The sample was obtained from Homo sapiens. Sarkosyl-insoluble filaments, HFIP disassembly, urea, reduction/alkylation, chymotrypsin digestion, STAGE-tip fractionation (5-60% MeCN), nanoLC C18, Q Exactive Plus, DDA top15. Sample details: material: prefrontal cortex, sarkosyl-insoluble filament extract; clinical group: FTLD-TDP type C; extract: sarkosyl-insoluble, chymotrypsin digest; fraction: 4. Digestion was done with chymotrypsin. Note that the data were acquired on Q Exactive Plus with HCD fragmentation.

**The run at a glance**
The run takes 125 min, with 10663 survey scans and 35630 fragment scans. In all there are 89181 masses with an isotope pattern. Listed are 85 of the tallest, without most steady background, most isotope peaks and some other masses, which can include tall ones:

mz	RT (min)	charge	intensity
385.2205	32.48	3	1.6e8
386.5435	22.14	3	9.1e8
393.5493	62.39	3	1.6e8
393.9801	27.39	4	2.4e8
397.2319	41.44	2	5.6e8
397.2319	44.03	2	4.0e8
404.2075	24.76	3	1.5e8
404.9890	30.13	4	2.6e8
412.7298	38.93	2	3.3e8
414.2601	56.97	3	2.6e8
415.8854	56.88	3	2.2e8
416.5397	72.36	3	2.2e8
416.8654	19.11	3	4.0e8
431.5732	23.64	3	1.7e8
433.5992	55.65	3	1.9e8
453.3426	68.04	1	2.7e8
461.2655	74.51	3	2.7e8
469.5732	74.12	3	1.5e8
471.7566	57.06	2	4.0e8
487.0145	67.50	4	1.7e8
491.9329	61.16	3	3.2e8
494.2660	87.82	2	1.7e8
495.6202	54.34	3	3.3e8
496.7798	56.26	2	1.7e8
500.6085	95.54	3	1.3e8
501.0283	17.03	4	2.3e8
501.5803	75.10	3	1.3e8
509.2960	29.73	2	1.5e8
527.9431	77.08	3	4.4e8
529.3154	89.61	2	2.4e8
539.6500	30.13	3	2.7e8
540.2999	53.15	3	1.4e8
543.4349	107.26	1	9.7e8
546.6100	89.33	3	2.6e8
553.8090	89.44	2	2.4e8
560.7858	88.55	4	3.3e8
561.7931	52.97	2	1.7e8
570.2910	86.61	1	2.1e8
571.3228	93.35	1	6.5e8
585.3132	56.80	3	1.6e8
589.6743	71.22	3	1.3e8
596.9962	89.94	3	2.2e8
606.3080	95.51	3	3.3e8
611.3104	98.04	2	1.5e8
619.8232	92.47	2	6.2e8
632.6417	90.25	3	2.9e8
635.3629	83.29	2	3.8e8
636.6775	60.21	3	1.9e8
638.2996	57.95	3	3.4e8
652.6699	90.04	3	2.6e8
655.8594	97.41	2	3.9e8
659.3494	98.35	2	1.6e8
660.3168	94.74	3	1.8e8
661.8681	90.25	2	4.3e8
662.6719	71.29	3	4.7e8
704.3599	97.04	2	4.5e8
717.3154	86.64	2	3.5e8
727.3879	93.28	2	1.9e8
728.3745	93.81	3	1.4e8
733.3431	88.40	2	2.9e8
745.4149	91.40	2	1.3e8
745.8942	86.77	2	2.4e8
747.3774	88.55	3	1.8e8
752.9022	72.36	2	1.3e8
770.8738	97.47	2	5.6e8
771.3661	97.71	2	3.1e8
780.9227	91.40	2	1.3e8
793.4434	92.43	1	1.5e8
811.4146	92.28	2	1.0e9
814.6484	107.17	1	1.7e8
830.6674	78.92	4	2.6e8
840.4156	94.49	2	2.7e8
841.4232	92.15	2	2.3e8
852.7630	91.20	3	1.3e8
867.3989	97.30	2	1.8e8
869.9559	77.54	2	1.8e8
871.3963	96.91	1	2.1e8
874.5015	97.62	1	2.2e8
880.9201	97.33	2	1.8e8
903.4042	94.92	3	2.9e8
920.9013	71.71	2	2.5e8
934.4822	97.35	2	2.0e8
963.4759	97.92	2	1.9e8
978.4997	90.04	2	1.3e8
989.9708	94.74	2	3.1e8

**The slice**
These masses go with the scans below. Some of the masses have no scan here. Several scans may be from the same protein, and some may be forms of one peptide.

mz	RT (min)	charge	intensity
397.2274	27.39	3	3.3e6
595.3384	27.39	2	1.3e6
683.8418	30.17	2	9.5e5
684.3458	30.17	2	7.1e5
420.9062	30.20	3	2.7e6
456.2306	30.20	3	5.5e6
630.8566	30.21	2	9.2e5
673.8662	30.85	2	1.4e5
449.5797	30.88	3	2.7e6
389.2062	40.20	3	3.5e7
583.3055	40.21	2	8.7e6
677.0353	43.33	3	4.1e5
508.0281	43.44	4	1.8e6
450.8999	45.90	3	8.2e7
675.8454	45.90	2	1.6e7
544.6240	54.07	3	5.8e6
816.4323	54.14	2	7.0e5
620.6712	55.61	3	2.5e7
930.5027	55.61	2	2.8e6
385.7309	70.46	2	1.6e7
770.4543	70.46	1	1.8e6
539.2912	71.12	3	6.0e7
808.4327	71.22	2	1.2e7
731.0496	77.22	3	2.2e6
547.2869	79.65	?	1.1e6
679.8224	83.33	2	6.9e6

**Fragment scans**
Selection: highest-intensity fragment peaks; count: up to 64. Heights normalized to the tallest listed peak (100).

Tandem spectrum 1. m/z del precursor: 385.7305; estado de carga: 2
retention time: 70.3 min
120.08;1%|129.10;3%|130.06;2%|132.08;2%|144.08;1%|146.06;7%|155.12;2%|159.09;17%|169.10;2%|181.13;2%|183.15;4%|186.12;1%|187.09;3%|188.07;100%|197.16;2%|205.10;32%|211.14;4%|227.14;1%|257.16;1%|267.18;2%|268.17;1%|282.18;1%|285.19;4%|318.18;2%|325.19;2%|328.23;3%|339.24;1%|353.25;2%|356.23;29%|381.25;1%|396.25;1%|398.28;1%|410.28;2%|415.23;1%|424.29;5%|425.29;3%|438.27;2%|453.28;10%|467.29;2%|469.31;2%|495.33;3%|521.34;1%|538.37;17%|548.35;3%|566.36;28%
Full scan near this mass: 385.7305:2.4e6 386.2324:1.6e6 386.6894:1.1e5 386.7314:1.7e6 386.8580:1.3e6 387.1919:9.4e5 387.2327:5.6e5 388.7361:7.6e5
Top hit: KGVAPLW - confident
Protein: Solute carrier family 25 member 3 (SLC25A3, Q00325)
Annotation:
120.08;1% (?)|129.10;3% (?)|130.06;2% (?)|132.08;2% (?)|144.08;1% (?)|146.06;7% (?)|155.12;2% (?)|159.09;17% (immonium W)|169.10;2% (b2-NH3)|181.13;2% (?)|183.15;4% (internal-PL-CO)|186.12;1% (b2)|187.09;3% (y1-H2O)|188.07;100% (?)|197.16;2% (?)|205.10;32% (y1)|211.14;4% (internal-PL)|227.14;1% (b5++)|257.16;1% (?)|267.18;2% (b3-H2O)|268.17;1% (b3-NH3)|282.18;1% (internal-APL)|285.19;4% (b3)|318.18;2% (y2)|325.19;2% (internal-GVAP)|328.23;3% (a4)|339.24;1% (?)|353.25;2% (?)|356.23;29% (b4)|381.25;1% (internal-VAPL)|396.25;1% (?)|398.28;1% (?)|410.28;2% (?)|415.23;1% (y3)|424.29;5% (?)|425.29;3% (a5)|438.27;2% (?)|453.28;10% (b5)|467.29;2% (?)|469.31;2% (?)|495.33;3% (?)|521.34;1% (?)|538.37;17% (a6)|548.35;3% (b6-H2O)|566.36;28% (b6)

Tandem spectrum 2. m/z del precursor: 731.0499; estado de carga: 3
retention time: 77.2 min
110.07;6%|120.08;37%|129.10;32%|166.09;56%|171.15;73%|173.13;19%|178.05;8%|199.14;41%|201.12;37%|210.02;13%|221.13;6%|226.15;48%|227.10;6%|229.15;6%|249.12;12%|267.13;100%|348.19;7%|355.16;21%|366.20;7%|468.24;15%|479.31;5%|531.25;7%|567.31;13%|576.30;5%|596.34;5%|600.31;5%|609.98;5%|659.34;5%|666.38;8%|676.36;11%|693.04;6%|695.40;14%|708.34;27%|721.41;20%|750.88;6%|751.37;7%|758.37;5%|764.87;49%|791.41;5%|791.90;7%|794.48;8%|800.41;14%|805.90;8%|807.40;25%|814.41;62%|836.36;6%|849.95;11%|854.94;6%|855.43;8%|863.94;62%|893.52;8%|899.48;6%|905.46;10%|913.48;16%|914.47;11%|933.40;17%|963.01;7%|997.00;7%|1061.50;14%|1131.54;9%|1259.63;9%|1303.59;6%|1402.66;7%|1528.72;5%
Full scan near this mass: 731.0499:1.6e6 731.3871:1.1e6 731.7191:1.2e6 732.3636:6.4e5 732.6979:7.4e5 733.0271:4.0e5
Top hit: VVPKPRSEC[Trioxidation]SKPEQLVVTF - probable
Protein: Solute carrier family 25 member 3 (SLC25A3, Q00325)
Annotation:
110.07;6% (?)|120.08;37% (immonium F)|129.10;32% (?)|166.09;56% (y1)|171.15;73% (a2)|173.13;19% (internal-VT-CO)|178.05;8% (?)|199.14;41% (b2)|201.12;37% (internal-VT)|210.02;13% (?)|221.13;6% (?)|226.15;48% (internal-PK)|227.10;6% (internal-PE)|229.15;6% (?)|249.12;12% (y2-H2O)|267.13;100% (y2)|348.19;7% (y3-H2O)|355.16;21% (internal-PEQ)|366.20;7% (y3)|468.24;15% (internal-PEQL)|479.31;5% (internal-PKPR)|531.25;7% (?)|567.31;13% (internal-PEQLV)|576.30;5% (?)|596.34;5% (?)|600.31;5% (?)|609.98;5% (?)|659.34;5% (?)|666.38;8% (internal-PEQLVV)|676.36;11% (?)|693.04;6% (?)|695.40;14% (?)|708.34;27% (?)|721.41;20% (?)|750.88;6% (?)|751.37;7% (?)|758.37;5% (?)|764.87;49% (?)|791.41;5% (?)|791.90;7% (?)|794.48;8% (?)|800.41;14% (?)|805.90;8% (?)|807.40;25% (b14++)|814.41;62% (?)|836.36;6% (?)|849.95;11% (?)|854.94;6% (b15-H2O++)|855.43;8% (b15-NH3++)|863.94;62% (b15++)|893.52;8% (b8)|899.48;6% (?)|905.46;10% (?)|913.48;16% (b16++)|914.47;11% (?)|933.40;17% (?)|963.01;7% (b17++)|997.00;7% (y17++)|1061.50;14% (?)|1131.54;9% (b10)|1259.63;9% (b11)|1303.59;6% (?)|1402.66;7% (?)|1528.72;5% (?)

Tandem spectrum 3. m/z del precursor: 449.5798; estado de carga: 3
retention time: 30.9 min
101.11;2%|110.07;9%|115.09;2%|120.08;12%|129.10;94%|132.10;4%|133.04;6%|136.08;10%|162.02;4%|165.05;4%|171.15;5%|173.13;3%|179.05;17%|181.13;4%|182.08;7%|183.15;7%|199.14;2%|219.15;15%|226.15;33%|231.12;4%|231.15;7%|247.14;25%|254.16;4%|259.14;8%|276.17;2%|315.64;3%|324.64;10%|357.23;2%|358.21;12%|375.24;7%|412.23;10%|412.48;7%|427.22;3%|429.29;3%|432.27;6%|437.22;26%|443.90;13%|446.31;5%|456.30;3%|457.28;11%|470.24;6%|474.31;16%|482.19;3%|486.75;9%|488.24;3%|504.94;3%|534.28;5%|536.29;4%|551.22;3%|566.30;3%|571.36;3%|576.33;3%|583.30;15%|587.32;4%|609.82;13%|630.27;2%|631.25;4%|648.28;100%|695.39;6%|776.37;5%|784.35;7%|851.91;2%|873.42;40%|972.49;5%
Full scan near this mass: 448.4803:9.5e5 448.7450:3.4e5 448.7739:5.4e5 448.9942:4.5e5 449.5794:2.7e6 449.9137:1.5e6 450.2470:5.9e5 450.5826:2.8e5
Top hit: KFVVPKPRSEC[Carbamidomethyl] - confident
Protein: Solute carrier family 25 member 3 (SLC25A3, Q00325)
Annotation:
101.11;2% (a1)|110.07;9% (?)|115.09;2% (?)|120.08;12% (immonium F)|129.10;94% (?)|132.10;4% (?)|133.04;6% (immonium C(cam))|136.08;10% (?)|162.02;4% (?)|165.05;4% (?)|171.15;5% (internal-VV-CO)|173.13;3% (?)|179.05;17% (y1)|181.13;4% (?)|182.08;7% (?)|183.15;7% (?)|199.14;2% (internal-VV)|219.15;15% (internal-FV-CO)|226.15;33% (internal-PK)|231.12;4% (?)|231.15;7% (?)|247.14;25% (internal-FV)|254.16;4% (internal-PR)|259.14;8% (b2-NH3)|276.17;2% (b2)|315.64;3% (y5-H2O++)|324.64;10% (y5++)|357.23;2% (b3-H2O)|358.21;12% (b3-NH3)|375.24;7% (b3)|412.23;10% (?)|412.48;7% (?)|427.22;3% (?)|429.29;3% (?)|432.27;6% (?)|437.22;26% (y7++)|443.90;13% (p-NH3+++)|446.31;5% (a4)|456.30;3% (b4-H2O)|457.28;11% (b4-NH3)|470.24;6% (internal-PRSE)|474.31;16% (b4)|482.19;3% (?)|486.75;9% (y8++)|488.24;3% (?)|504.94;3% (?)|534.28;5% (?)|536.29;4% (y9++)|551.22;3% (y4)|566.30;3% (?)|571.36;3% (b5)|576.33;3% (b10-NH3++)|583.30;15% (?)|587.32;4% (?)|609.82;13% (y10++)|630.27;2% (y5-H2O)|631.25;4% (y5-NH3)|648.28;100% (y5)|695.39;6% (internal-PKPRSE)|776.37;5% (y6)|784.35;7% (?)|851.91;2% (?)|873.42;40% (y7)|972.49;5% (y8)

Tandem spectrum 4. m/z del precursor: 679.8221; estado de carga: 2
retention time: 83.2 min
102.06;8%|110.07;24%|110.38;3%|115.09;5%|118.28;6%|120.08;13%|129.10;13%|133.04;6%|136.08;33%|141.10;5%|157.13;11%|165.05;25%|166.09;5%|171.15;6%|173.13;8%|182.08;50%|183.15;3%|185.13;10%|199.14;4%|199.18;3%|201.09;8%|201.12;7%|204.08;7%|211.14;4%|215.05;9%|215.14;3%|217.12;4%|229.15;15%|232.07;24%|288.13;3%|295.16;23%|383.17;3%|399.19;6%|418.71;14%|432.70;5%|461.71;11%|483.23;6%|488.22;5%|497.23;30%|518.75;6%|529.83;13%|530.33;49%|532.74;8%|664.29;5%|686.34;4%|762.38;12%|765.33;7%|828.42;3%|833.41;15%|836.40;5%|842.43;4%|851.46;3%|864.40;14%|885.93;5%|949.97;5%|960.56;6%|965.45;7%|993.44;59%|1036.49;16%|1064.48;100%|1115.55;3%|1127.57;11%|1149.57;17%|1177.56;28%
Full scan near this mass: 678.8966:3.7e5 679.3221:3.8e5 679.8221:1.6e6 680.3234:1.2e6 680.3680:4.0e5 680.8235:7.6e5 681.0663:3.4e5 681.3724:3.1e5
Top hit: AC[Carbamidomethyl]FERTVEALY - confident
Protein: Solute carrier family 25 member 3 (SLC25A3, Q00325)
Annotation:
102.06;8% (immonium E)|110.07;24% (?)|110.38;3% (?)|115.09;5% (?)|118.28;6% (?)|120.08;13% (immonium F)|129.10;13% (?)|133.04;6% (immonium C(cam))|136.08;33% (immonium Y)|141.10;5% (?)|157.13;11% (internal-AL-CO)|165.05;25% (?)|166.09;5% (?)|171.15;6% (?)|173.13;8% (internal-TV-CO)|182.08;50% (y1)|183.15;3% (?)|185.13;10% (internal-AL)|199.14;4% (?)|199.18;3% (?)|201.09;8% (internal-EA)|201.12;7% (internal-TV)|204.08;7% (a2)|211.14;4% (?)|215.05;9% (?)|215.14;3% (?)|217.12;4% (?)|229.15;15% (?)|232.07;24% (b2)|288.13;3% (?)|295.16;23% (y2)|383.17;3% (b6++)|399.19;6% (?)|418.71;14% (?)|432.70;5% (b7++)|461.71;11% (?)|483.23;6% (?)|488.22;5% (b8-H2O++)|497.23;30% (b8++)|518.75;6% (?)|529.83;13% (?)|530.33;49% (?)|532.74;8% (b9++)|664.29;5% (b5)|686.34;4% (?)|762.38;12% (?)|765.33;7% (b6)|828.42;3% (?)|833.41;15% (?)|836.40;5% (a7)|842.43;4% (?)|851.46;3% (y7)|864.40;14% (b7)|885.93;5% (?)|949.97;5% (?)|960.56;6% (?)|965.45;7% (a8)|993.44;59% (b8)|1036.49;16% (a9)|1064.48;100% (b9)|1115.55;3% (?)|1127.57;11% (y9)|1149.57;17% (a10)|1177.56;28% (b10)

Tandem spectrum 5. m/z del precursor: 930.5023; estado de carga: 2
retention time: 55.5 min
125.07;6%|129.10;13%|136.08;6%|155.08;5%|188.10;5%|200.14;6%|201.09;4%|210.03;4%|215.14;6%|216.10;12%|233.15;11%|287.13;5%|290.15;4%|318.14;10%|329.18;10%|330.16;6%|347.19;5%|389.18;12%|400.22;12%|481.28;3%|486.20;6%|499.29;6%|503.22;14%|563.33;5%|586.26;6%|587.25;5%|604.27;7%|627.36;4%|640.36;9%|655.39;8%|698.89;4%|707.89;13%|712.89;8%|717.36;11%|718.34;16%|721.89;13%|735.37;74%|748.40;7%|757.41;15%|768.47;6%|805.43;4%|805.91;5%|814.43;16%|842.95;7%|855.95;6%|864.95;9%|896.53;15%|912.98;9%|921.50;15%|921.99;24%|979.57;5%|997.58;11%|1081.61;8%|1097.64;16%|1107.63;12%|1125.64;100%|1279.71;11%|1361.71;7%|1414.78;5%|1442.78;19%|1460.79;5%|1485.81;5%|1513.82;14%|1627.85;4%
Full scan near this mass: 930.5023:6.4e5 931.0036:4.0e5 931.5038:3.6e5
Top hit: EAAKVRIQTQPGYANTL - confident
Protein: Solute carrier family 25 member 3 (SLC25A3, Q00325)
Annotation:
125.07;6% (?)|129.10;13% (?)|136.08;6% (immonium Y)|155.08;5% (internal-PG)|188.10;5% (internal-NT-CO)|200.14;6% (internal-AK)|201.09;4% (b2)|210.03;4% (?)|215.14;6% (y2-H2O)|216.10;12% (internal-NT)|233.15;11% (y2)|287.13;5% (internal-ANT)|290.15;4% (?)|318.14;10% (internal-PGY)|329.18;10% (y3-H2O)|330.16;6% (y3-NH3)|347.19;5% (y3)|389.18;12% (internal-PGYA)|400.22;12% (b4)|481.28;3% (b5-H2O)|486.20;6% (?)|499.29;6% (b5)|503.22;14% (internal-PGYAN)|563.33;5% (?)|586.26;6% (?)|587.25;5% (?)|604.27;7% (internal-PGYANT)|627.36;4% (?)|640.36;9% (b12++)|655.39;8% (b6)|698.89;4% (?)|707.89;13% (?)|712.89;8% (b13-H2O++)|717.36;11% (y7-H2O)|718.34;16% (y7-NH3)|721.89;13% (b13++)|735.37;74% (y7)|748.40;7% (b14-H2O++)|757.41;15% (b14++)|768.47;6% (b7)|805.43;4% (b15-H2O++)|805.91;5% (b15-NH3++)|814.43;16% (b15++)|842.95;7% (?)|855.95;6% (b16-H2O++)|864.95;9% (b16++)|896.53;15% (b8)|912.98;9% (?)|921.50;15% (p-H2O++)|921.99;24% (p-NH3++)|979.57;5% (b9-H2O)|997.58;11% (b9)|1081.61;8% (?)|1097.64;16% (a10)|1107.63;12% (b10-H2O)|1125.64;100% (b10)|1279.71;11% (b12)|1361.71;7% (y12)|1414.78;5% (a13)|1442.78;19% (b13)|1460.79;5% (y13)|1485.81;5% (a14)|1513.82;14% (b14)|1627.85;4% (b15)

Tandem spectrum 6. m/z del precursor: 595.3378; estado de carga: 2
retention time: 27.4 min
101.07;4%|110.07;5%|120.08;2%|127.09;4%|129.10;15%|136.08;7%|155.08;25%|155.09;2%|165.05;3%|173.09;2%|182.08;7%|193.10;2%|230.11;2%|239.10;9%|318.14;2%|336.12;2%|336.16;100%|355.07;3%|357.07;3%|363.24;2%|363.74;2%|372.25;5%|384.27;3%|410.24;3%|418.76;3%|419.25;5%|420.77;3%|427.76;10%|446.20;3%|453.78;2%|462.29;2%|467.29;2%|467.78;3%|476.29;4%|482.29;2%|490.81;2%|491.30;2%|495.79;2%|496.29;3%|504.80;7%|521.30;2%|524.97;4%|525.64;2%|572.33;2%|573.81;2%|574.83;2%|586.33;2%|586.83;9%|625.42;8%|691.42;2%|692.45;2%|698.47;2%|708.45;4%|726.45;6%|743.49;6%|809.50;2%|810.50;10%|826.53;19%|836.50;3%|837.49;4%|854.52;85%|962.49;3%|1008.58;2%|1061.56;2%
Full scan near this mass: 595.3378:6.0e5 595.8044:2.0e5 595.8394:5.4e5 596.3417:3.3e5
Top hit: KVRIQTQPGY - confident
Protein: Solute carrier family 25 member 3 (SLC25A3, Q00325)
Annotation:
101.07;4% (immonium Q)|110.07;5% (?)|120.08;2% (?)|127.09;4% (internal-PG-CO)|129.10;15% (?)|136.08;7% (immonium Y)|155.08;25% (internal-PG)|155.09;2% (?)|165.05;3% (?)|173.09;2% (?)|182.08;7% (y1)|193.10;2% (?)|230.11;2% (internal-QT)|239.10;9% (y2)|318.14;2% (y3-H2O)|336.12;2% (?)|336.16;100% (y3)|355.07;3% (?)|357.07;3% (?)|363.24;2% (?)|363.74;2% (b6++)|372.25;5% (?)|384.27;3% (b3)|410.24;3% (?)|418.76;3% (b7-H2O++)|419.25;5% (b7-NH3++)|420.77;3% (?)|427.76;10% (b7++)|446.20;3% (y4-H2O)|453.78;2% (?)|462.29;2% (?)|467.29;2% (b8-H2O++)|467.78;3% (b8-NH3++)|476.29;4% (b8++)|482.29;2% (?)|490.81;2% (?)|491.30;2% (?)|495.79;2% (b9-H2O++)|496.29;3% (b9-NH3++)|504.80;7% (b9++)|521.30;2% (?)|524.97;4% (?)|525.64;2% (?)|572.33;2% (?)|573.81;2% (?)|574.83;2% (?)|586.33;2% (p-H2O++)|586.83;9% (p-NH3++)|625.42;8% (b5)|691.42;2% (?)|692.45;2% (?)|698.47;2% (a6)|708.45;4% (b6-H2O)|726.45;6% (b6)|743.49;6% (?)|809.50;2% (?)|810.50;10% (?)|826.53;19% (a7)|836.50;3% (b7-H2O)|837.49;4% (b7-NH3)|854.52;85% (b7)|962.49;3% (y8)|1008.58;2% (b9)|1061.56;2% (y9)

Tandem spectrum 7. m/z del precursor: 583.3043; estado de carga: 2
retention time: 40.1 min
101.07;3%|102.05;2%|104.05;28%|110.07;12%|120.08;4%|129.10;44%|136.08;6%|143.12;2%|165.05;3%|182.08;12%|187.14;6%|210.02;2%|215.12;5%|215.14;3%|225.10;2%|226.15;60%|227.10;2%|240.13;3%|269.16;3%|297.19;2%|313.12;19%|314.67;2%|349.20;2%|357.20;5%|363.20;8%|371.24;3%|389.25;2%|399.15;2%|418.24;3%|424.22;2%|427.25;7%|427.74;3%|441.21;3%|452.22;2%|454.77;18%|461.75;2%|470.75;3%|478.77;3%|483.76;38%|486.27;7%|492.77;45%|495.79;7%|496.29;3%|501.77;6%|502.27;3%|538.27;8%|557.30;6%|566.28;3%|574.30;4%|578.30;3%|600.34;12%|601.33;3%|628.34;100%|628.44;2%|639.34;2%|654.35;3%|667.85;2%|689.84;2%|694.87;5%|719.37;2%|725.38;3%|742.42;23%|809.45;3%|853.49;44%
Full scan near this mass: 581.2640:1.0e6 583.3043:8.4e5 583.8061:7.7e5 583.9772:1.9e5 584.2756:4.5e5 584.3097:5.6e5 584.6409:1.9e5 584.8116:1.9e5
Top hit: TLRDAAPKMY - confident
Protein: Solute carrier family 25 member 3 (SLC25A3, Q00325)
Annotation:
101.07;3% (?)|102.05;2% (?)|104.05;28% (immonium M)|110.07;12% (?)|120.08;4% (?)|129.10;44% (?)|136.08;6% (immonium Y)|143.12;2% (?)|165.05;3% (?)|182.08;12% (y1)|187.14;6% (a2)|210.02;2% (?)|215.12;5% (?)|215.14;3% (b2)|225.10;2% (?)|226.15;60% (internal-PK)|227.10;2% (?)|240.13;3% (internal-AAP)|269.16;3% (?)|297.19;2% (internal-APK)|313.12;19% (y2)|314.67;2% (b6++)|349.20;2% (?)|357.20;5% (internal-PKM)|363.20;8% (b7++)|371.24;3% (b3)|389.25;2% (?)|399.15;2% (?)|418.24;3% (b8-H2O++)|424.22;2% (?)|427.25;7% (b8++)|427.74;3% (?)|441.21;3% (y3)|452.22;2% (?)|454.77;18% (?)|461.75;2% (?)|470.75;3% (?)|478.77;3% (?)|483.76;38% (b9-H2O++)|486.27;7% (b4)|492.77;45% (b9++)|495.79;7% (?)|496.29;3% (?)|501.77;6% (?)|502.27;3% (?)|538.27;8% (y4)|557.30;6% (b5)|566.28;3% (?)|574.30;4% (p-H2O++)|578.30;3% (?)|600.34;12% (a6)|601.33;3% (?)|628.34;100% (b6)|628.44;2% (?)|639.34;2% (?)|654.35;3% (?)|667.85;2% (?)|689.84;2% (?)|694.87;5% (?)|719.37;2% (?)|725.38;3% (?)|742.42;23% (?)|809.45;3% (?)|853.49;44% (b8)

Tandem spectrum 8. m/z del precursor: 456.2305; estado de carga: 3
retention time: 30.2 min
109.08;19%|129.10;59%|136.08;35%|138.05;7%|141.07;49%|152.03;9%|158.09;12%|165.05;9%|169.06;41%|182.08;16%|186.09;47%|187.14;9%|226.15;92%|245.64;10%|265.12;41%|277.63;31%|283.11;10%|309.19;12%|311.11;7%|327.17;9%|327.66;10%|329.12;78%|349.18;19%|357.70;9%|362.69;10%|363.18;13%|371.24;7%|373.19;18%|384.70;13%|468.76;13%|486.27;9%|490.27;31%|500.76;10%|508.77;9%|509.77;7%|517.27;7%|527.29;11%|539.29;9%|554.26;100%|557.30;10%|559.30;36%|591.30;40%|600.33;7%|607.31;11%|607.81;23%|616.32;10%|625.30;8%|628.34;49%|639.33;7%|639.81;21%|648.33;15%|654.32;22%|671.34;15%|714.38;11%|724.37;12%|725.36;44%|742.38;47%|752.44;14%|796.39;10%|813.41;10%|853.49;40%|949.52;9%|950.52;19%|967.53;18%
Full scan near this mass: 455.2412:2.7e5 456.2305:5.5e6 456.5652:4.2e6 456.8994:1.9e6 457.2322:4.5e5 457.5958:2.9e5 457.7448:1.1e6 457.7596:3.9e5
Top hit: ANTLRDAAPKM[Oxidation]Y - confident
Protein: Solute carrier family 25 member 3 (SLC25A3, Q00325)
Annotation:
109.08;19% (?)|129.10;59% (?)|136.08;35% (immonium Y)|138.05;7% (?)|141.07;49% (?)|152.03;9% (?)|158.09;12% (a2)|165.05;9% (?)|169.06;41% (b2-NH3)|182.08;16% (y1)|186.09;47% (b2)|187.14;9% (?)|226.15;92% (internal-PK)|245.64;10% (y4-CH4SO++)|265.12;41% (y2-CH4SO)|277.63;31% (y4++)|283.11;10% (?)|309.19;12% (?)|311.11;7% (y2-H2O)|327.17;9% (b6-H2O++)|327.66;10% (b6-NH3++)|329.12;78% (y2)|349.18;19% (?)|357.70;9% (?)|362.69;10% (b7-H2O++)|363.18;13% (b7-NH3++)|371.24;7% (internal-TLR)|373.19;18% (internal-PKM[Oxidation])|384.70;13% (?)|468.76;13% (?)|486.27;9% (internal-TLRD)|490.27;31% (y4-CH4SO)|500.76;10% (?)|508.77;9% (?)|509.77;7% (?)|517.27;7% (?)|527.29;11% (?)|539.29;9% (b5-NH3)|554.26;100% (y4)|557.30;10% (?)|559.30;36% (y10-CH4SO++)|591.30;40% (y10++)|600.33;7% (?)|607.31;11% (?)|607.81;23% (?)|616.32;10% (y11-CH4SO++)|625.30;8% (y5)|628.34;49% (?)|639.33;7% (y11-H2O++)|639.81;21% (y11-NH3++)|648.33;15% (y11++)|654.32;22% (b6-NH3)|671.34;15% (b6)|714.38;11% (a7)|724.37;12% (b7-H2O)|725.36;44% (b7-NH3)|742.38;47% (b7)|752.44;14% (?)|796.39;10% (b8-NH3)|813.41;10% (b8)|853.49;40% (?)|949.52;9% (?)|950.52;19% (?)|967.53;18% (?)

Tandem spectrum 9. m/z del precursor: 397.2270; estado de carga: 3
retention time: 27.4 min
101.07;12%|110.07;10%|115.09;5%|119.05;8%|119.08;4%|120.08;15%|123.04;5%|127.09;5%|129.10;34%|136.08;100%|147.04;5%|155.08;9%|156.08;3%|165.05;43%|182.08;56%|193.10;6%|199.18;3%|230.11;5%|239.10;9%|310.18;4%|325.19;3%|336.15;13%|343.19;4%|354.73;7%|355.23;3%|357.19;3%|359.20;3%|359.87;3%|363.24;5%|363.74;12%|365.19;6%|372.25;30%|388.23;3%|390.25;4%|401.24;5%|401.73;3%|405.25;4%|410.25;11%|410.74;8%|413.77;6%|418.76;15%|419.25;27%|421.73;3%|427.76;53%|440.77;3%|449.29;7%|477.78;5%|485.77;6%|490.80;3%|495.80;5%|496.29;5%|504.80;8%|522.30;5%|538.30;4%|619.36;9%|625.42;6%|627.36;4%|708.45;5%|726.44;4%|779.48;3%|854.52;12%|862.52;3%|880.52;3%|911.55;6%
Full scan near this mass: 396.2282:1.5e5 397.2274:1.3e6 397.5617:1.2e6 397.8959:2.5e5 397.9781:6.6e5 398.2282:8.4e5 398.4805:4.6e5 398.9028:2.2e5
Same neutral mass as scan 6, at another charge and at about the same time. Shared peaks include that scan's b5, b6++, b7, b7++, b9++, y1, y2 and y3.
Top hit: KVRIQTQPGY - confident
Protein: Solute carrier family 25 member 3 (SLC25A3, Q00325)
Annotation:
101.07;12% (immonium Q)|110.07;10% (?)|115.09;5% (?)|119.05;8% (?)|119.08;4% (?)|120.08;15% (?)|123.04;5% (?)|127.09;5% (internal-PG-CO)|129.10;34% (?)|136.08;100% (immonium Y)|147.04;5% (?)|155.08;9% (internal-PG)|156.08;3% (?)|165.05;43% (?)|182.08;56% (y1)|193.10;6% (?)|199.18;3% (?)|230.11;5% (internal-QT)|239.10;9% (y2)|310.18;4% (?)|325.19;3% (?)|336.15;13% (y3)|343.19;4% (?)|354.73;7% (b6-H2O++)|355.23;3% (?)|357.19;3% (?)|359.20;3% (?)|359.87;3% (?)|363.24;5% (?)|363.74;12% (b6++)|365.19;6% (?)|372.25;30% (?)|388.23;3% (?)|390.25;4% (?)|401.24;5% (?)|401.73;3% (?)|405.25;4% (?)|410.25;11% (?)|410.74;8% (?)|413.77;6% (?)|418.76;15% (b7-H2O++)|419.25;27% (b7-NH3++)|421.73;3% (?)|427.76;53% (b7++)|440.77;3% (?)|449.29;7% (?)|477.78;5% (?)|485.77;6% (?)|490.80;3% (?)|495.80;5% (b9-H2O++)|496.29;5% (b9-NH3++)|504.80;8% (b9++)|522.30;5% (?)|538.30;4% (?)|619.36;9% (?)|625.42;6% (b5)|627.36;4% (?)|708.45;5% (b6-H2O)|726.44;4% (?)|779.48;3% (?)|854.52;12% (b7)|862.52;3% (?)|880.52;3% (?)|911.55;6% (?)

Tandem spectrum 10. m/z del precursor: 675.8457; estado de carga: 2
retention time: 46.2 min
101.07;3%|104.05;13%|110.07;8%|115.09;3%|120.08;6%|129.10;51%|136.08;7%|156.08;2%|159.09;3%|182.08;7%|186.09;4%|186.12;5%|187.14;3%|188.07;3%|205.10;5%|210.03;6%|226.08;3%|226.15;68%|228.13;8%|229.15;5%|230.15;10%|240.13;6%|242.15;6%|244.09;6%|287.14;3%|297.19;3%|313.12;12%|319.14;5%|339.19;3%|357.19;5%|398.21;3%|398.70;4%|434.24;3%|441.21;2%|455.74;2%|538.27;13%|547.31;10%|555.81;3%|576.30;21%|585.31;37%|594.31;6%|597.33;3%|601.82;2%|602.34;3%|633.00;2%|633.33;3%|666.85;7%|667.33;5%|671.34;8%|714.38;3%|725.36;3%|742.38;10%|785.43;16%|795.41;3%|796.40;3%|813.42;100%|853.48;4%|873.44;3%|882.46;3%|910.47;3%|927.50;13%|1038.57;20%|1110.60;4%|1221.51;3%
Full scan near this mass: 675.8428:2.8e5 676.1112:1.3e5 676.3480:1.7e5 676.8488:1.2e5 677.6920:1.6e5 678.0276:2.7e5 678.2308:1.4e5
Compared with scan 8, the neutral mass is about 15.99 Da lighter. The peaks in common include scan 8's b2, b6, b7, b8 and y1. Shifted by that mass: scan 8's y2 to 313.12, y4 to 538.27.
Top hit: ANTLRDAAPKMY - confident
Protein: Solute carrier family 25 member 3 (SLC25A3, Q00325)
Annotation:
101.07;3% (?)|104.05;13% (immonium M)|110.07;8% (?)|115.09;3% (?)|120.08;6% (?)|129.10;51% (?)|136.08;7% (immonium Y)|156.08;2% (?)|159.09;3% (?)|182.08;7% (y1)|186.09;4% (b2)|186.12;5% (?)|187.14;3% (?)|188.07;3% (?)|205.10;5% (?)|210.03;6% (?)|226.08;3% (?)|226.15;68% (internal-PK)|228.13;8% (?)|229.15;5% (?)|230.15;10% (?)|240.13;6% (internal-AAP)|242.15;6% (?)|244.09;6% (?)|287.14;3% (b3)|297.19;3% (internal-APK)|313.12;12% (y2)|319.14;5% (?)|339.19;3% (?)|357.19;5% (?)|398.21;3% (b8-H2O++)|398.70;4% (b8-NH3++)|434.24;3% (?)|441.21;2% (y3)|455.74;2% (b9++)|538.27;13% (y4)|547.31;10% (?)|555.81;3% (?)|576.30;21% (b11-H2O++)|585.31;37% (b11++)|594.31;6% (?)|597.33;3% (?)|601.82;2% (?)|602.34;3% (?)|633.00;2% (?)|633.33;3% (?)|666.85;7% (p-H2O++)|667.33;5% (p-NH3++)|671.34;8% (b6)|714.38;3% (a7)|725.36;3% (b7-NH3)|742.38;10% (b7)|785.43;16% (a8)|795.41;3% (b8-H2O)|796.40;3% (b8-NH3)|813.42;100% (b8)|853.48;4% (?)|873.44;3% (?)|882.46;3% (?)|910.47;3% (b9)|927.50;13% (?)|1038.57;20% (b10)|1110.60;4% (?)|1221.51;3% (?)

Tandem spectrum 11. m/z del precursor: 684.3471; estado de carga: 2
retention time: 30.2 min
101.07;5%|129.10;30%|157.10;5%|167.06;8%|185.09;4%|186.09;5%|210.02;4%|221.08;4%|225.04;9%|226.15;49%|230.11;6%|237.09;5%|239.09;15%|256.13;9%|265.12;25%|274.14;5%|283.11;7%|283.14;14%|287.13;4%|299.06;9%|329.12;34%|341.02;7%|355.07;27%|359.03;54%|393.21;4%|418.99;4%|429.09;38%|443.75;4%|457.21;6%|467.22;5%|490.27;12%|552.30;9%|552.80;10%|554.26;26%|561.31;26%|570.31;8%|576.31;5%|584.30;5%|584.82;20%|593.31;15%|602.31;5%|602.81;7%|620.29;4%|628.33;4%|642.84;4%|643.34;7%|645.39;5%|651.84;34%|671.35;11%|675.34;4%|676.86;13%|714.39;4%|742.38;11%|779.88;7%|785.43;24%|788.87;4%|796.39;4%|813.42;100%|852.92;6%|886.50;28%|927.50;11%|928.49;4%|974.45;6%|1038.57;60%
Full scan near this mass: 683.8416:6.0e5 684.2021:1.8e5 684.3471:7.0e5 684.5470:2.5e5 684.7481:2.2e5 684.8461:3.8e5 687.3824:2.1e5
Top hit: ANTLRDAAPKM[Oxidation]Y selected as M+1 - confident
Protein: Solute carrier family 25 member 3 (SLC25A3, Q00325)
Annotation:
101.07;5% (?)|129.10;30% (?)|157.10;5% (?)|167.06;8% (?)|185.09;4% (?)|186.09;5% (b2)|210.02;4% (?)|221.08;4% (?)|225.04;9% (?)|226.15;49% (?)|230.11;6% (?)|237.09;5% (?)|239.09;15% (?)|256.13;9% (?)|265.12;25% (y2-CH4SO)|274.14;5% (?)|283.11;7% (?)|283.14;14% (?)|287.13;4% (b3)|299.06;9% (?)|329.12;34% (y2)|341.02;7% (?)|355.07;27% (?)|359.03;54% (?)|393.21;4% (y3-CH4SO)|418.99;4% (?)|429.09;38% (?)|443.75;4% (?)|457.21;6% (y3)|467.22;5% (?)|490.27;12% (y4-CH4SO)|552.30;9% (?)|552.80;10% (?)|554.26;26% (y4)|561.31;26% (y5-CH4SO)|570.31;8% (?)|576.31;5% (?)|584.30;5% (b11-H2O++)|584.82;20% (?)|593.31;15% (b11++)|602.31;5% (?)|602.81;7% (?)|620.29;4% (?)|628.33;4% (?)|642.84;4% (?)|643.34;7% (?)|645.39;5% (?)|651.84;34% (p-CH4SO++)|671.35;11% (b6)|675.34;4% (?)|676.86;13% (?)|714.39;4% (a7)|742.38;11% (b7)|779.88;7% (?)|785.43;24% (a8)|788.87;4% (?)|796.39;4% (b8-NH3)|813.42;100% (b8)|852.92;6% (?)|886.50;28% (?)|927.50;11% (?)|928.49;4% (?)|974.45;6% (?)|1038.57;60% (b10)

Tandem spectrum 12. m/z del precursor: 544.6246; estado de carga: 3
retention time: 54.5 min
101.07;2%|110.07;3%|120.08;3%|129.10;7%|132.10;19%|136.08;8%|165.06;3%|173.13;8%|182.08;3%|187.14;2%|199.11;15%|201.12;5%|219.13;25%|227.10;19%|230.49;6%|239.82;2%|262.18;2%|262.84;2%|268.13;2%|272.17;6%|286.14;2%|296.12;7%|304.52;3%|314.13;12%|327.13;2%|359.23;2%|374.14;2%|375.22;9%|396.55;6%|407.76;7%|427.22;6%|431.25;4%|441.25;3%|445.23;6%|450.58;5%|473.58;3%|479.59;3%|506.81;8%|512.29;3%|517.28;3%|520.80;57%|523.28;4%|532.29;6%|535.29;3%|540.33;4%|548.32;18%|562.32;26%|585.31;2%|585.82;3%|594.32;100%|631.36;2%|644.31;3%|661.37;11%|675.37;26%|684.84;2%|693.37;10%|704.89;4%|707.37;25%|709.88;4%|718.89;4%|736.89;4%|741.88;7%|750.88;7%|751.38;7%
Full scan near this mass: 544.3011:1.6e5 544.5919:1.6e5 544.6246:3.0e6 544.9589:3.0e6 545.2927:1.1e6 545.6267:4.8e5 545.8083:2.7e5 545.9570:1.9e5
Top hit: RLPRPPPPEM[Oxidation]PESL - confident
Protein: Solute carrier family 25 member 3 (SLC25A3, Q00325)
Annotation:
101.07;2% (?)|110.07;3% (?)|120.08;3% (?)|129.10;7% (?)|132.10;19% (y1)|136.08;8% (?)|165.06;3% (?)|173.13;8% (?)|182.08;3% (?)|187.14;2% (?)|199.11;15% (internal-PE-CO)|201.12;5% (y2-H2O)|219.13;25% (y2)|227.10;19% (internal-PE)|230.49;6% (?)|239.82;2% (?)|262.18;2% (b4++)|262.84;2% (?)|268.13;2% (?)|272.17;6% (?)|286.14;2% (?)|296.12;7% (internal-PES-H2O)|304.52;3% (?)|314.13;12% (internal-PES)|327.13;2% (?)|359.23;2% (b6++)|374.14;2% (internal-PEM[Oxidation])|375.22;9% (?)|396.55;6% (?)|407.76;7% (b7++)|427.22;6% (y4-H2O)|431.25;4% (?)|441.25;3% (?)|445.23;6% (y4)|450.58;5% (?)|473.58;3% (?)|479.59;3% (?)|506.81;8% (?)|512.29;3% (b9-NH3++)|517.28;3% (?)|520.80;57% (b9++)|523.28;4% (?)|532.29;6% (?)|535.29;3% (?)|540.33;4% (?)|548.32;18% (?)|562.32;26% (?)|585.31;2% (b10-H2O++)|585.82;3% (b10-H2O++ isotope)|594.32;100% (b10++)|631.36;2% (?)|644.31;3% (?)|661.37;11% (?)|675.37;26% (?)|684.84;2% (?)|693.37;10% (?)|704.89;4% (?)|707.37;25% (b12++)|709.88;4% (?)|718.89;4% (?)|736.89;4% (?)|741.88;7% (b13-H2O++)|750.88;7% (b13++)|751.38;7% (b13++ isotope)

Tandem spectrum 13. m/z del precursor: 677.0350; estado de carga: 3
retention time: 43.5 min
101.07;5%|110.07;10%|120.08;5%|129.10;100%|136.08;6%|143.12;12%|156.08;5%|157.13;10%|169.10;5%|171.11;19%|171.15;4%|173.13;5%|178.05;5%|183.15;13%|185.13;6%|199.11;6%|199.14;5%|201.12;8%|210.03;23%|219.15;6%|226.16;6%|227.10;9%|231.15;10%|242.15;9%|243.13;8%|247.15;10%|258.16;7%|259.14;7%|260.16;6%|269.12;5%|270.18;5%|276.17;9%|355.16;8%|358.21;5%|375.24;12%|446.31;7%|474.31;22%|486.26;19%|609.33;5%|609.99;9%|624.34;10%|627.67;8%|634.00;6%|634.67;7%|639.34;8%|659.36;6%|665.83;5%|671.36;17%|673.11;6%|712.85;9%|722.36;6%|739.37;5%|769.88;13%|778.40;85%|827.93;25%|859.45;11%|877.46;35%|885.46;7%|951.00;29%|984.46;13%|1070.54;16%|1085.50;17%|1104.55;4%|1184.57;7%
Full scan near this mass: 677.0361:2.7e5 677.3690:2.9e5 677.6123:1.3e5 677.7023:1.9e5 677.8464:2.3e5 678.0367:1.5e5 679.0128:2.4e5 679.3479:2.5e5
Compared with scan 3, the neutral mass is about 682.37 Da heavier. Recurring here: scan 3's b2, b3 and b4. Moved by the same mass, divided by the ion's charge: that scan's y5++ to 665.83 (y11++ here), y7++ to 778.40 (y13++ here), y8++ to 827.93 (y14++ here), y9++ to 877.46 (y15++ here), y10++ to 951.00 (y16++ here).
Top hit: KFVVPKPRSEC[Carbamidomethyl]SKPEQL - probable
Protein: Solute carrier family 25 member 3 (SLC25A3, Q00325)
Annotation:
101.07;5% (immonium Q)|110.07;10% (?)|120.08;5% (immonium F)|129.10;100% (?)|136.08;6% (?)|143.12;12% (?)|156.08;5% (?)|157.13;10% (?)|169.10;5% (?)|171.11;19% (?)|171.15;4% (?)|173.13;5% (?)|178.05;5% (?)|183.15;13% (?)|185.13;6% (?)|199.11;6% (?)|199.14;5% (?)|201.12;8% (?)|210.03;23% (?)|219.15;6% (?)|226.16;6% (?)|227.10;9% (?)|231.15;10% (?)|242.15;9% (y2-H2O)|243.13;8% (y2-NH3)|247.15;10% (?)|258.16;7% (b2-H2O)|259.14;7% (b2-NH3)|260.16;6% (y2)|269.12;5% (?)|270.18;5% (?)|276.17;9% (b2)|355.16;8% (internal-PEQ)|358.21;5% (b3-NH3)|375.24;12% (b3)|446.31;7% (a4)|474.31;22% (b4)|486.26;19% (y4)|609.33;5% (?)|609.99;9% (?)|624.34;10% (?)|627.67;8% (?)|634.00;6% (?)|634.67;7% (?)|639.34;8% (?)|659.36;6% (?)|665.83;5% (y11++)|671.36;17% (p-NH3+++)|673.11;6% (?)|712.85;9% (?)|722.36;6% (?)|739.37;5% (?)|769.88;13% (y13-NH3++)|778.40;85% (y13++)|827.93;25% (y14++)|859.45;11% (?)|877.46;35% (y15++)|885.46;7% (b15++)|951.00;29% (y16++)|984.46;13% (?)|1070.54;16% (?)|1085.50;17% (?)|1104.55;4% (?)|1184.57;7% (?)
Likely interfering peptide: AVVTGSTDGIGKSY/2 at m/z 677.85, with 171.11 [b2], 269.12 [y2], 270.18 [b3], 624.34 [y6], 984.46 [y10], 1085.50 [y11], 1184.57 [y12]

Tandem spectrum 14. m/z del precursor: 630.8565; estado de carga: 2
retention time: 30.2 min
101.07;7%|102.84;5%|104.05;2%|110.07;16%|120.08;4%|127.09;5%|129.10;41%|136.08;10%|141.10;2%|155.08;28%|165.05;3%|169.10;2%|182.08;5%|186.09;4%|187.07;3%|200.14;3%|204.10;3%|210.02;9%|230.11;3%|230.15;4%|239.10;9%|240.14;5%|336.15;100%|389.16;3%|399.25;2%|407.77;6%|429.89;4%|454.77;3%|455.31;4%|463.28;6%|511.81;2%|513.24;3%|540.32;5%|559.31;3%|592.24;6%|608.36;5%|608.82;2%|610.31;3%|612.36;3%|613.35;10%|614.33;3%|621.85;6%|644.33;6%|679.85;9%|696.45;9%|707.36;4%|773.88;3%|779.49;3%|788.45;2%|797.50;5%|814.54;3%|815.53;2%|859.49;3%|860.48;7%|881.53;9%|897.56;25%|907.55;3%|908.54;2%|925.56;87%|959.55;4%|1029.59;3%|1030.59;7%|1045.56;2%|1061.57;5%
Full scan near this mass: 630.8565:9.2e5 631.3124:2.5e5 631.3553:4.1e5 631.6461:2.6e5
Against scan 6, this peptide measures about 71.04 Da heavier. Recurring here: that scan's y1, y2, y3 and y9. Moved by the same mass, divided by the ion's charge: scan 6's b3 to 455.31 (b4 here), b5 to 696.45 (b6 here), b6 to 797.50 (b7 here), b6++ to 399.25 (b7++ here), b7 to 925.56 (b8 here).
Top hit: AKVRIQTQPGY - confident
Protein: Solute carrier family 25 member 3 (SLC25A3, Q00325)
Annotation:
101.07;7% (immonium Q)|102.84;5% (?)|104.05;2% (?)|110.07;16% (?)|120.08;4% (?)|127.09;5% (internal-PG-CO)|129.10;41% (?)|136.08;10% (immonium Y)|141.10;2% (?)|155.08;28% (internal-PG)|165.05;3% (?)|169.10;2% (?)|182.08;5% (y1)|186.09;4% (?)|187.07;3% (?)|200.14;3% (b2)|204.10;3% (?)|210.02;9% (?)|230.11;3% (internal-QT)|230.15;4% (?)|239.10;9% (y2)|240.14;5% (?)|336.15;100% (y3)|389.16;3% (?)|399.25;2% (b7++)|407.77;6% (?)|429.89;4% (?)|454.77;3% (b8-NH3++)|455.31;4% (b4)|463.28;6% (b8++)|511.81;2% (b9++)|513.24;3% (?)|540.32;5% (b10++)|559.31;3% (?)|592.24;6% (?)|608.36;5% (?)|608.82;2% (?)|610.31;3% (?)|612.36;3% (?)|613.35;10% (?)|614.33;3% (?)|621.85;6% (p-H2O++)|644.33;6% (?)|679.85;9% (?)|696.45;9% (b6)|707.36;4% (?)|773.88;3% (?)|779.49;3% (b7-H2O)|788.45;2% (?)|797.50;5% (b7)|814.54;3% (?)|815.53;2% (?)|859.49;3% (?)|860.48;7% (?)|881.53;9% (?)|897.56;25% (a8)|907.55;3% (b8-H2O)|908.54;2% (b8-NH3)|925.56;87% (b8)|959.55;4% (?)|1029.59;3% (?)|1030.59;7% (?)|1045.56;2% (?)|1061.57;5% (y9)

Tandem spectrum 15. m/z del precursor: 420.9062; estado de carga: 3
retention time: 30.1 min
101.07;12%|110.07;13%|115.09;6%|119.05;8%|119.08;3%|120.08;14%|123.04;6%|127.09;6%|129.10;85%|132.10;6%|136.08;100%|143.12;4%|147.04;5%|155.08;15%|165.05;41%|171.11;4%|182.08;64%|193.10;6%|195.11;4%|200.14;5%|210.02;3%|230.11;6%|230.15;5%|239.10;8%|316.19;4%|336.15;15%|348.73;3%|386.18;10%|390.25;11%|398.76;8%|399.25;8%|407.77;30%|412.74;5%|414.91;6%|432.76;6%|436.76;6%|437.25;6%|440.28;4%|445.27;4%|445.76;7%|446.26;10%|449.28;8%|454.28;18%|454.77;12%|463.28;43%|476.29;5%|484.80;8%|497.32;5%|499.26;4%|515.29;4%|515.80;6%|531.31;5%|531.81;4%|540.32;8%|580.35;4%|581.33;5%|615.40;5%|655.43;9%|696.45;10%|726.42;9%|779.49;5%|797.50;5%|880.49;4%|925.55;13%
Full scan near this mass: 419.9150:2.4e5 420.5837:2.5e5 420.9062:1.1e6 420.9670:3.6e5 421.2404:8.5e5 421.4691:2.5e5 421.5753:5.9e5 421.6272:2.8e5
The same neutral mass as scan 14, at another charge and at about the same time. Shared peaks include scan 14's b7, b7++, b8, b8++, b10++, y1, y2 and y3.
Top hit: AKVRIQTQPGY - confident
Protein: Solute carrier family 25 member 3 (SLC25A3, Q00325)
Annotation:
101.07;12% (immonium Q)|110.07;13% (?)|115.09;6% (?)|119.05;8% (?)|119.08;3% (?)|120.08;14% (?)|123.04;6% (?)|127.09;6% (internal-PG-CO)|129.10;85% (?)|132.10;6% (?)|136.08;100% (immonium Y)|143.12;4% (?)|147.04;5% (?)|155.08;15% (internal-PG)|165.05;41% (?)|171.11;4% (?)|182.08;64% (y1)|193.10;6% (?)|195.11;4% (?)|200.14;5% (b2)|210.02;3% (?)|230.11;6% (internal-QT)|230.15;5% (?)|239.10;8% (y2)|316.19;4% (?)|336.15;15% (y3)|348.73;3% (b6++)|386.18;10% (?)|390.25;11% (b7-H2O++)|398.76;8% (?)|399.25;8% (b7++)|407.77;30% (?)|412.74;5% (?)|414.91;6% (?)|432.76;6% (?)|436.76;6% (?)|437.25;6% (?)|440.28;4% (?)|445.27;4% (?)|445.76;7% (?)|446.26;10% (?)|449.28;8% (?)|454.28;18% (b8-H2O++)|454.77;12% (b8-NH3++)|463.28;43% (b8++)|476.29;5% (?)|484.80;8% (?)|497.32;5% (internal-VRIQ)|499.26;4% (?)|515.29;4% (?)|515.80;6% (?)|531.31;5% (b10-H2O++)|531.81;4% (b10-NH3++)|540.32;8% (b10++)|580.35;4% (?)|581.33;5% (?)|615.40;5% (?)|655.43;9% (?)|696.45;10% (b6)|726.42;9% (?)|779.49;5% (b7-H2O)|797.50;5% (b7)|880.49;4% (?)|925.55;13% (b8)

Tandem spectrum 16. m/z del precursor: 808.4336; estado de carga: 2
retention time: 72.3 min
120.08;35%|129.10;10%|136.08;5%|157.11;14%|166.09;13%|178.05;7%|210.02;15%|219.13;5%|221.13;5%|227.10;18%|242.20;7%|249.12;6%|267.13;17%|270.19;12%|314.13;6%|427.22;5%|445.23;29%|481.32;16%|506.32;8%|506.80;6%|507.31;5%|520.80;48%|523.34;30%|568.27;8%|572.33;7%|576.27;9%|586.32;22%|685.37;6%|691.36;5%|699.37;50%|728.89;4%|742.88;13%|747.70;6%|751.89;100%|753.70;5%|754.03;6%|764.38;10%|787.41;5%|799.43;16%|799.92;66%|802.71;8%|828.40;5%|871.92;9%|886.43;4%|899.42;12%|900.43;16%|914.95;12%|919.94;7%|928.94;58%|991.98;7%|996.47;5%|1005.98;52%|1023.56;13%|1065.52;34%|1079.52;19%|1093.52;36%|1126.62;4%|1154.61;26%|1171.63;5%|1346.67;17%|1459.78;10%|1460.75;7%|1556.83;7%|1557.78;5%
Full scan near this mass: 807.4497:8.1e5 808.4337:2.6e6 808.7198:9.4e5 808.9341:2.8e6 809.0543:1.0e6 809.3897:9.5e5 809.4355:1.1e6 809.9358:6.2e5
Compared with scan 12, the neutral mass is about 16.00 Da lighter. The peaks in common include that scan's b9++, y2 and y4. Moved by the same mass, divided by the ion's charge: that scan's b10++ to 586.32, b12++ to 699.37, b13++ to 742.88.
Top hit: RLPRPPPPEMPESL - confident
Protein: Solute carrier family 25 member 3 (SLC25A3, Q00325)
Annotation:
120.08;35% (?)|129.10;10% (?)|136.08;5% (?)|157.11;14% (?)|166.09;13% (?)|178.05;7% (?)|210.02;15% (?)|219.13;5% (y2)|221.13;5% (?)|227.10;18% (internal-PE)|242.20;7% (a2)|249.12;6% (?)|267.13;17% (?)|270.19;12% (b2)|314.13;6% (internal-PES)|427.22;5% (y4-H2O)|445.23;29% (y4)|481.32;16% (?)|506.32;8% (b4-NH3)|506.80;6% (?)|507.31;5% (?)|520.80;48% (b9++)|523.34;30% (b4)|568.27;8% (?)|572.33;7% (?)|576.27;9% (y5)|586.32;22% (b10++)|685.37;6% (?)|691.36;5% (?)|699.37;50% (b12++)|728.89;4% (?)|742.88;13% (b13++)|747.70;6% (?)|751.89;100% (?)|753.70;5% (?)|754.03;6% (?)|764.38;10% (?)|787.41;5% (?)|799.43;16% (p-H2O++)|799.92;66% (p-NH3++)|802.71;8% (?)|828.40;5% (?)|871.92;9% (?)|886.43;4% (?)|899.42;12% (y8)|900.43;16% (?)|914.95;12% (?)|919.94;7% (?)|928.94;58% (?)|991.98;7% (?)|996.47;5% (y9)|1005.98;52% (?)|1023.56;13% (b9-NH3)|1065.52;34% (?)|1079.52;19% (?)|1093.52;36% (y10)|1126.62;4% (?)|1154.61;26% (b10-NH3)|1171.63;5% (b10)|1346.67;17% (y12)|1459.78;10% (y13)|1460.75;7% (?)|1556.83;7% (?)|1557.78;5% (?)

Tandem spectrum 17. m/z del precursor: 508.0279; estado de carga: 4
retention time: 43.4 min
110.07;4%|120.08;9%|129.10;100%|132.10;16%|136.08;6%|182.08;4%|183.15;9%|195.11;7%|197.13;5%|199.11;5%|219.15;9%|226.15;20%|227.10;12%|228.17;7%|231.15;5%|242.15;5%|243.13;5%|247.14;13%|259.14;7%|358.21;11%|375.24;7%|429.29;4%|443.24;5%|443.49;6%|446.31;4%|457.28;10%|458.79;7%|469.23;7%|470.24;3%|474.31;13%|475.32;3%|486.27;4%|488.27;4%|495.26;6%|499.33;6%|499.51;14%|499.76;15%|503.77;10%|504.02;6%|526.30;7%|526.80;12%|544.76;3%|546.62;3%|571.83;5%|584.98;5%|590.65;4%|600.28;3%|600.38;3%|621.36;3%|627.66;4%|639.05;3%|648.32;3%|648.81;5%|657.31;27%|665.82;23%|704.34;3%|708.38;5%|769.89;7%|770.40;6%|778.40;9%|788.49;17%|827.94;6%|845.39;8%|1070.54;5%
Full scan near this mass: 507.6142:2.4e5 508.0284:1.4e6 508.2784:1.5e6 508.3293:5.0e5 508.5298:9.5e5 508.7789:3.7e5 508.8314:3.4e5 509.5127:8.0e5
The same neutral mass as scan 13, at another charge and at about the same time. Recurring here: scan 13's b3, b4, y11++, y13++ and y14++.
Top hit: KFVVPKPRSEC[Carbamidomethyl]SKPEQL - probable
Protein: Solute carrier family 25 member 3 (SLC25A3, Q00325)
Annotation:
110.07;4% (?)|120.08;9% (immonium F)|129.10;100% (?)|132.10;16% (y1)|136.08;6% (?)|182.08;4% (?)|183.15;9% (?)|195.11;7% (?)|197.13;5% (?)|199.11;5% (?)|219.15;9% (?)|226.15;20% (?)|227.10;12% (?)|228.17;7% (?)|231.15;5% (?)|242.15;5% (y2-H2O)|243.13;5% (y2-NH3)|247.14;13% (?)|259.14;7% (b2-NH3)|358.21;11% (b3-NH3)|375.24;7% (b3)|429.29;4% (?)|443.24;5% (?)|443.49;6% (?)|446.31;4% (a4)|457.28;10% (b4-NH3)|458.79;7% (?)|469.23;7% (y4-NH3)|470.24;3% (?)|474.31;13% (b4)|475.32;3% (?)|486.27;4% (?)|488.27;4% (?)|495.26;6% (?)|499.33;6% (?)|499.51;14% (?)|499.76;15% (?)|503.77;10% (p-NH3++++)|504.02;6% (p-NH3++++ isotope)|526.30;7% (?)|526.80;12% (?)|544.76;3% (?)|546.62;3% (?)|571.83;5% (?)|584.98;5% (?)|590.65;4% (b15+++)|600.28;3% (?)|600.38;3% (?)|621.36;3% (?)|627.66;4% (?)|639.05;3% (?)|648.32;3% (?)|648.81;5% (?)|657.31;27% (y11-NH3++)|665.82;23% (y11++)|704.34;3% (?)|708.38;5% (b12++)|769.89;7% (y13-NH3++)|770.40;6% (?)|778.40;9% (y13++)|788.49;17% (?)|827.94;6% (y14++)|845.39;8% (?)|1070.54;5% (?)

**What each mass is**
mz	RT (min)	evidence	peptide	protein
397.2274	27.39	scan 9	KVRIQTQPGY	SLC25A3
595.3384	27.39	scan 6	KVRIQTQPGY	SLC25A3
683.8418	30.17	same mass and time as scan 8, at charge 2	ANTLRDAAPKM[Oxidation]Y	SLC25A3
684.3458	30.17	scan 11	ANTLRDAAPKM[Oxidation]Y selected as M+1	SLC25A3
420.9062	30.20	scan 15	AKVRIQTQPGY	SLC25A3
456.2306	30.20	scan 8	ANTLRDAAPKM[Oxidation]Y	SLC25A3
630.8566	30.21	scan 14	AKVRIQTQPGY	SLC25A3
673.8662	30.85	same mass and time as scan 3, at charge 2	KFVVPKPRSEC[Carbamidomethyl]	SLC25A3
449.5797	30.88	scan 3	KFVVPKPRSEC[Carbamidomethyl]	SLC25A3
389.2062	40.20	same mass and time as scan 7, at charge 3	TLRDAAPKMY	SLC25A3
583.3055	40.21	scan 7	TLRDAAPKMY	SLC25A3
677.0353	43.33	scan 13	KFVVPKPRSEC[Carbamidomethyl]SKPEQL	SLC25A3
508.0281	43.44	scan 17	KFVVPKPRSEC[Carbamidomethyl]SKPEQL	SLC25A3
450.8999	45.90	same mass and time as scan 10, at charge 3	ANTLRDAAPKMY	SLC25A3
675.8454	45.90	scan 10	ANTLRDAAPKMY	SLC25A3
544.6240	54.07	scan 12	RLPRPPPPEM[Oxidation]PESL	SLC25A3
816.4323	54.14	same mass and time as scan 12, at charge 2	RLPRPPPPEM[Oxidation]PESL	SLC25A3
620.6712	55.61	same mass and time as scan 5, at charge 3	EAAKVRIQTQPGYANTL	SLC25A3
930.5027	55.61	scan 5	EAAKVRIQTQPGYANTL	SLC25A3
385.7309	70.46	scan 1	KGVAPLW	SLC25A3
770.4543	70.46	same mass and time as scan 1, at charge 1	KGVAPLW	SLC25A3
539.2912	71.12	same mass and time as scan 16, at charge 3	RLPRPPPPEMPESL	SLC25A3
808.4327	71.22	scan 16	RLPRPPPPEMPESL	SLC25A3
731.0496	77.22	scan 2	VVPKPRSEC[Trioxidation]SKPEQLVVTF	SLC25A3
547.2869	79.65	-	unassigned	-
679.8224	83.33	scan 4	AC[Carbamidomethyl]FERTVEALY	SLC25A3

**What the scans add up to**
- Scans 1, 2, 3, 4, 5, 6, 7, 8, 9, 10, 11, 12, 13, 14, 15, 16 and 17: 11 peptides of Solute carrier family 25 member 3 (SLC25A3, Q00325). These scans cover residues 184-208, 218-224, 236-267 and 341-354 of its 362 residues.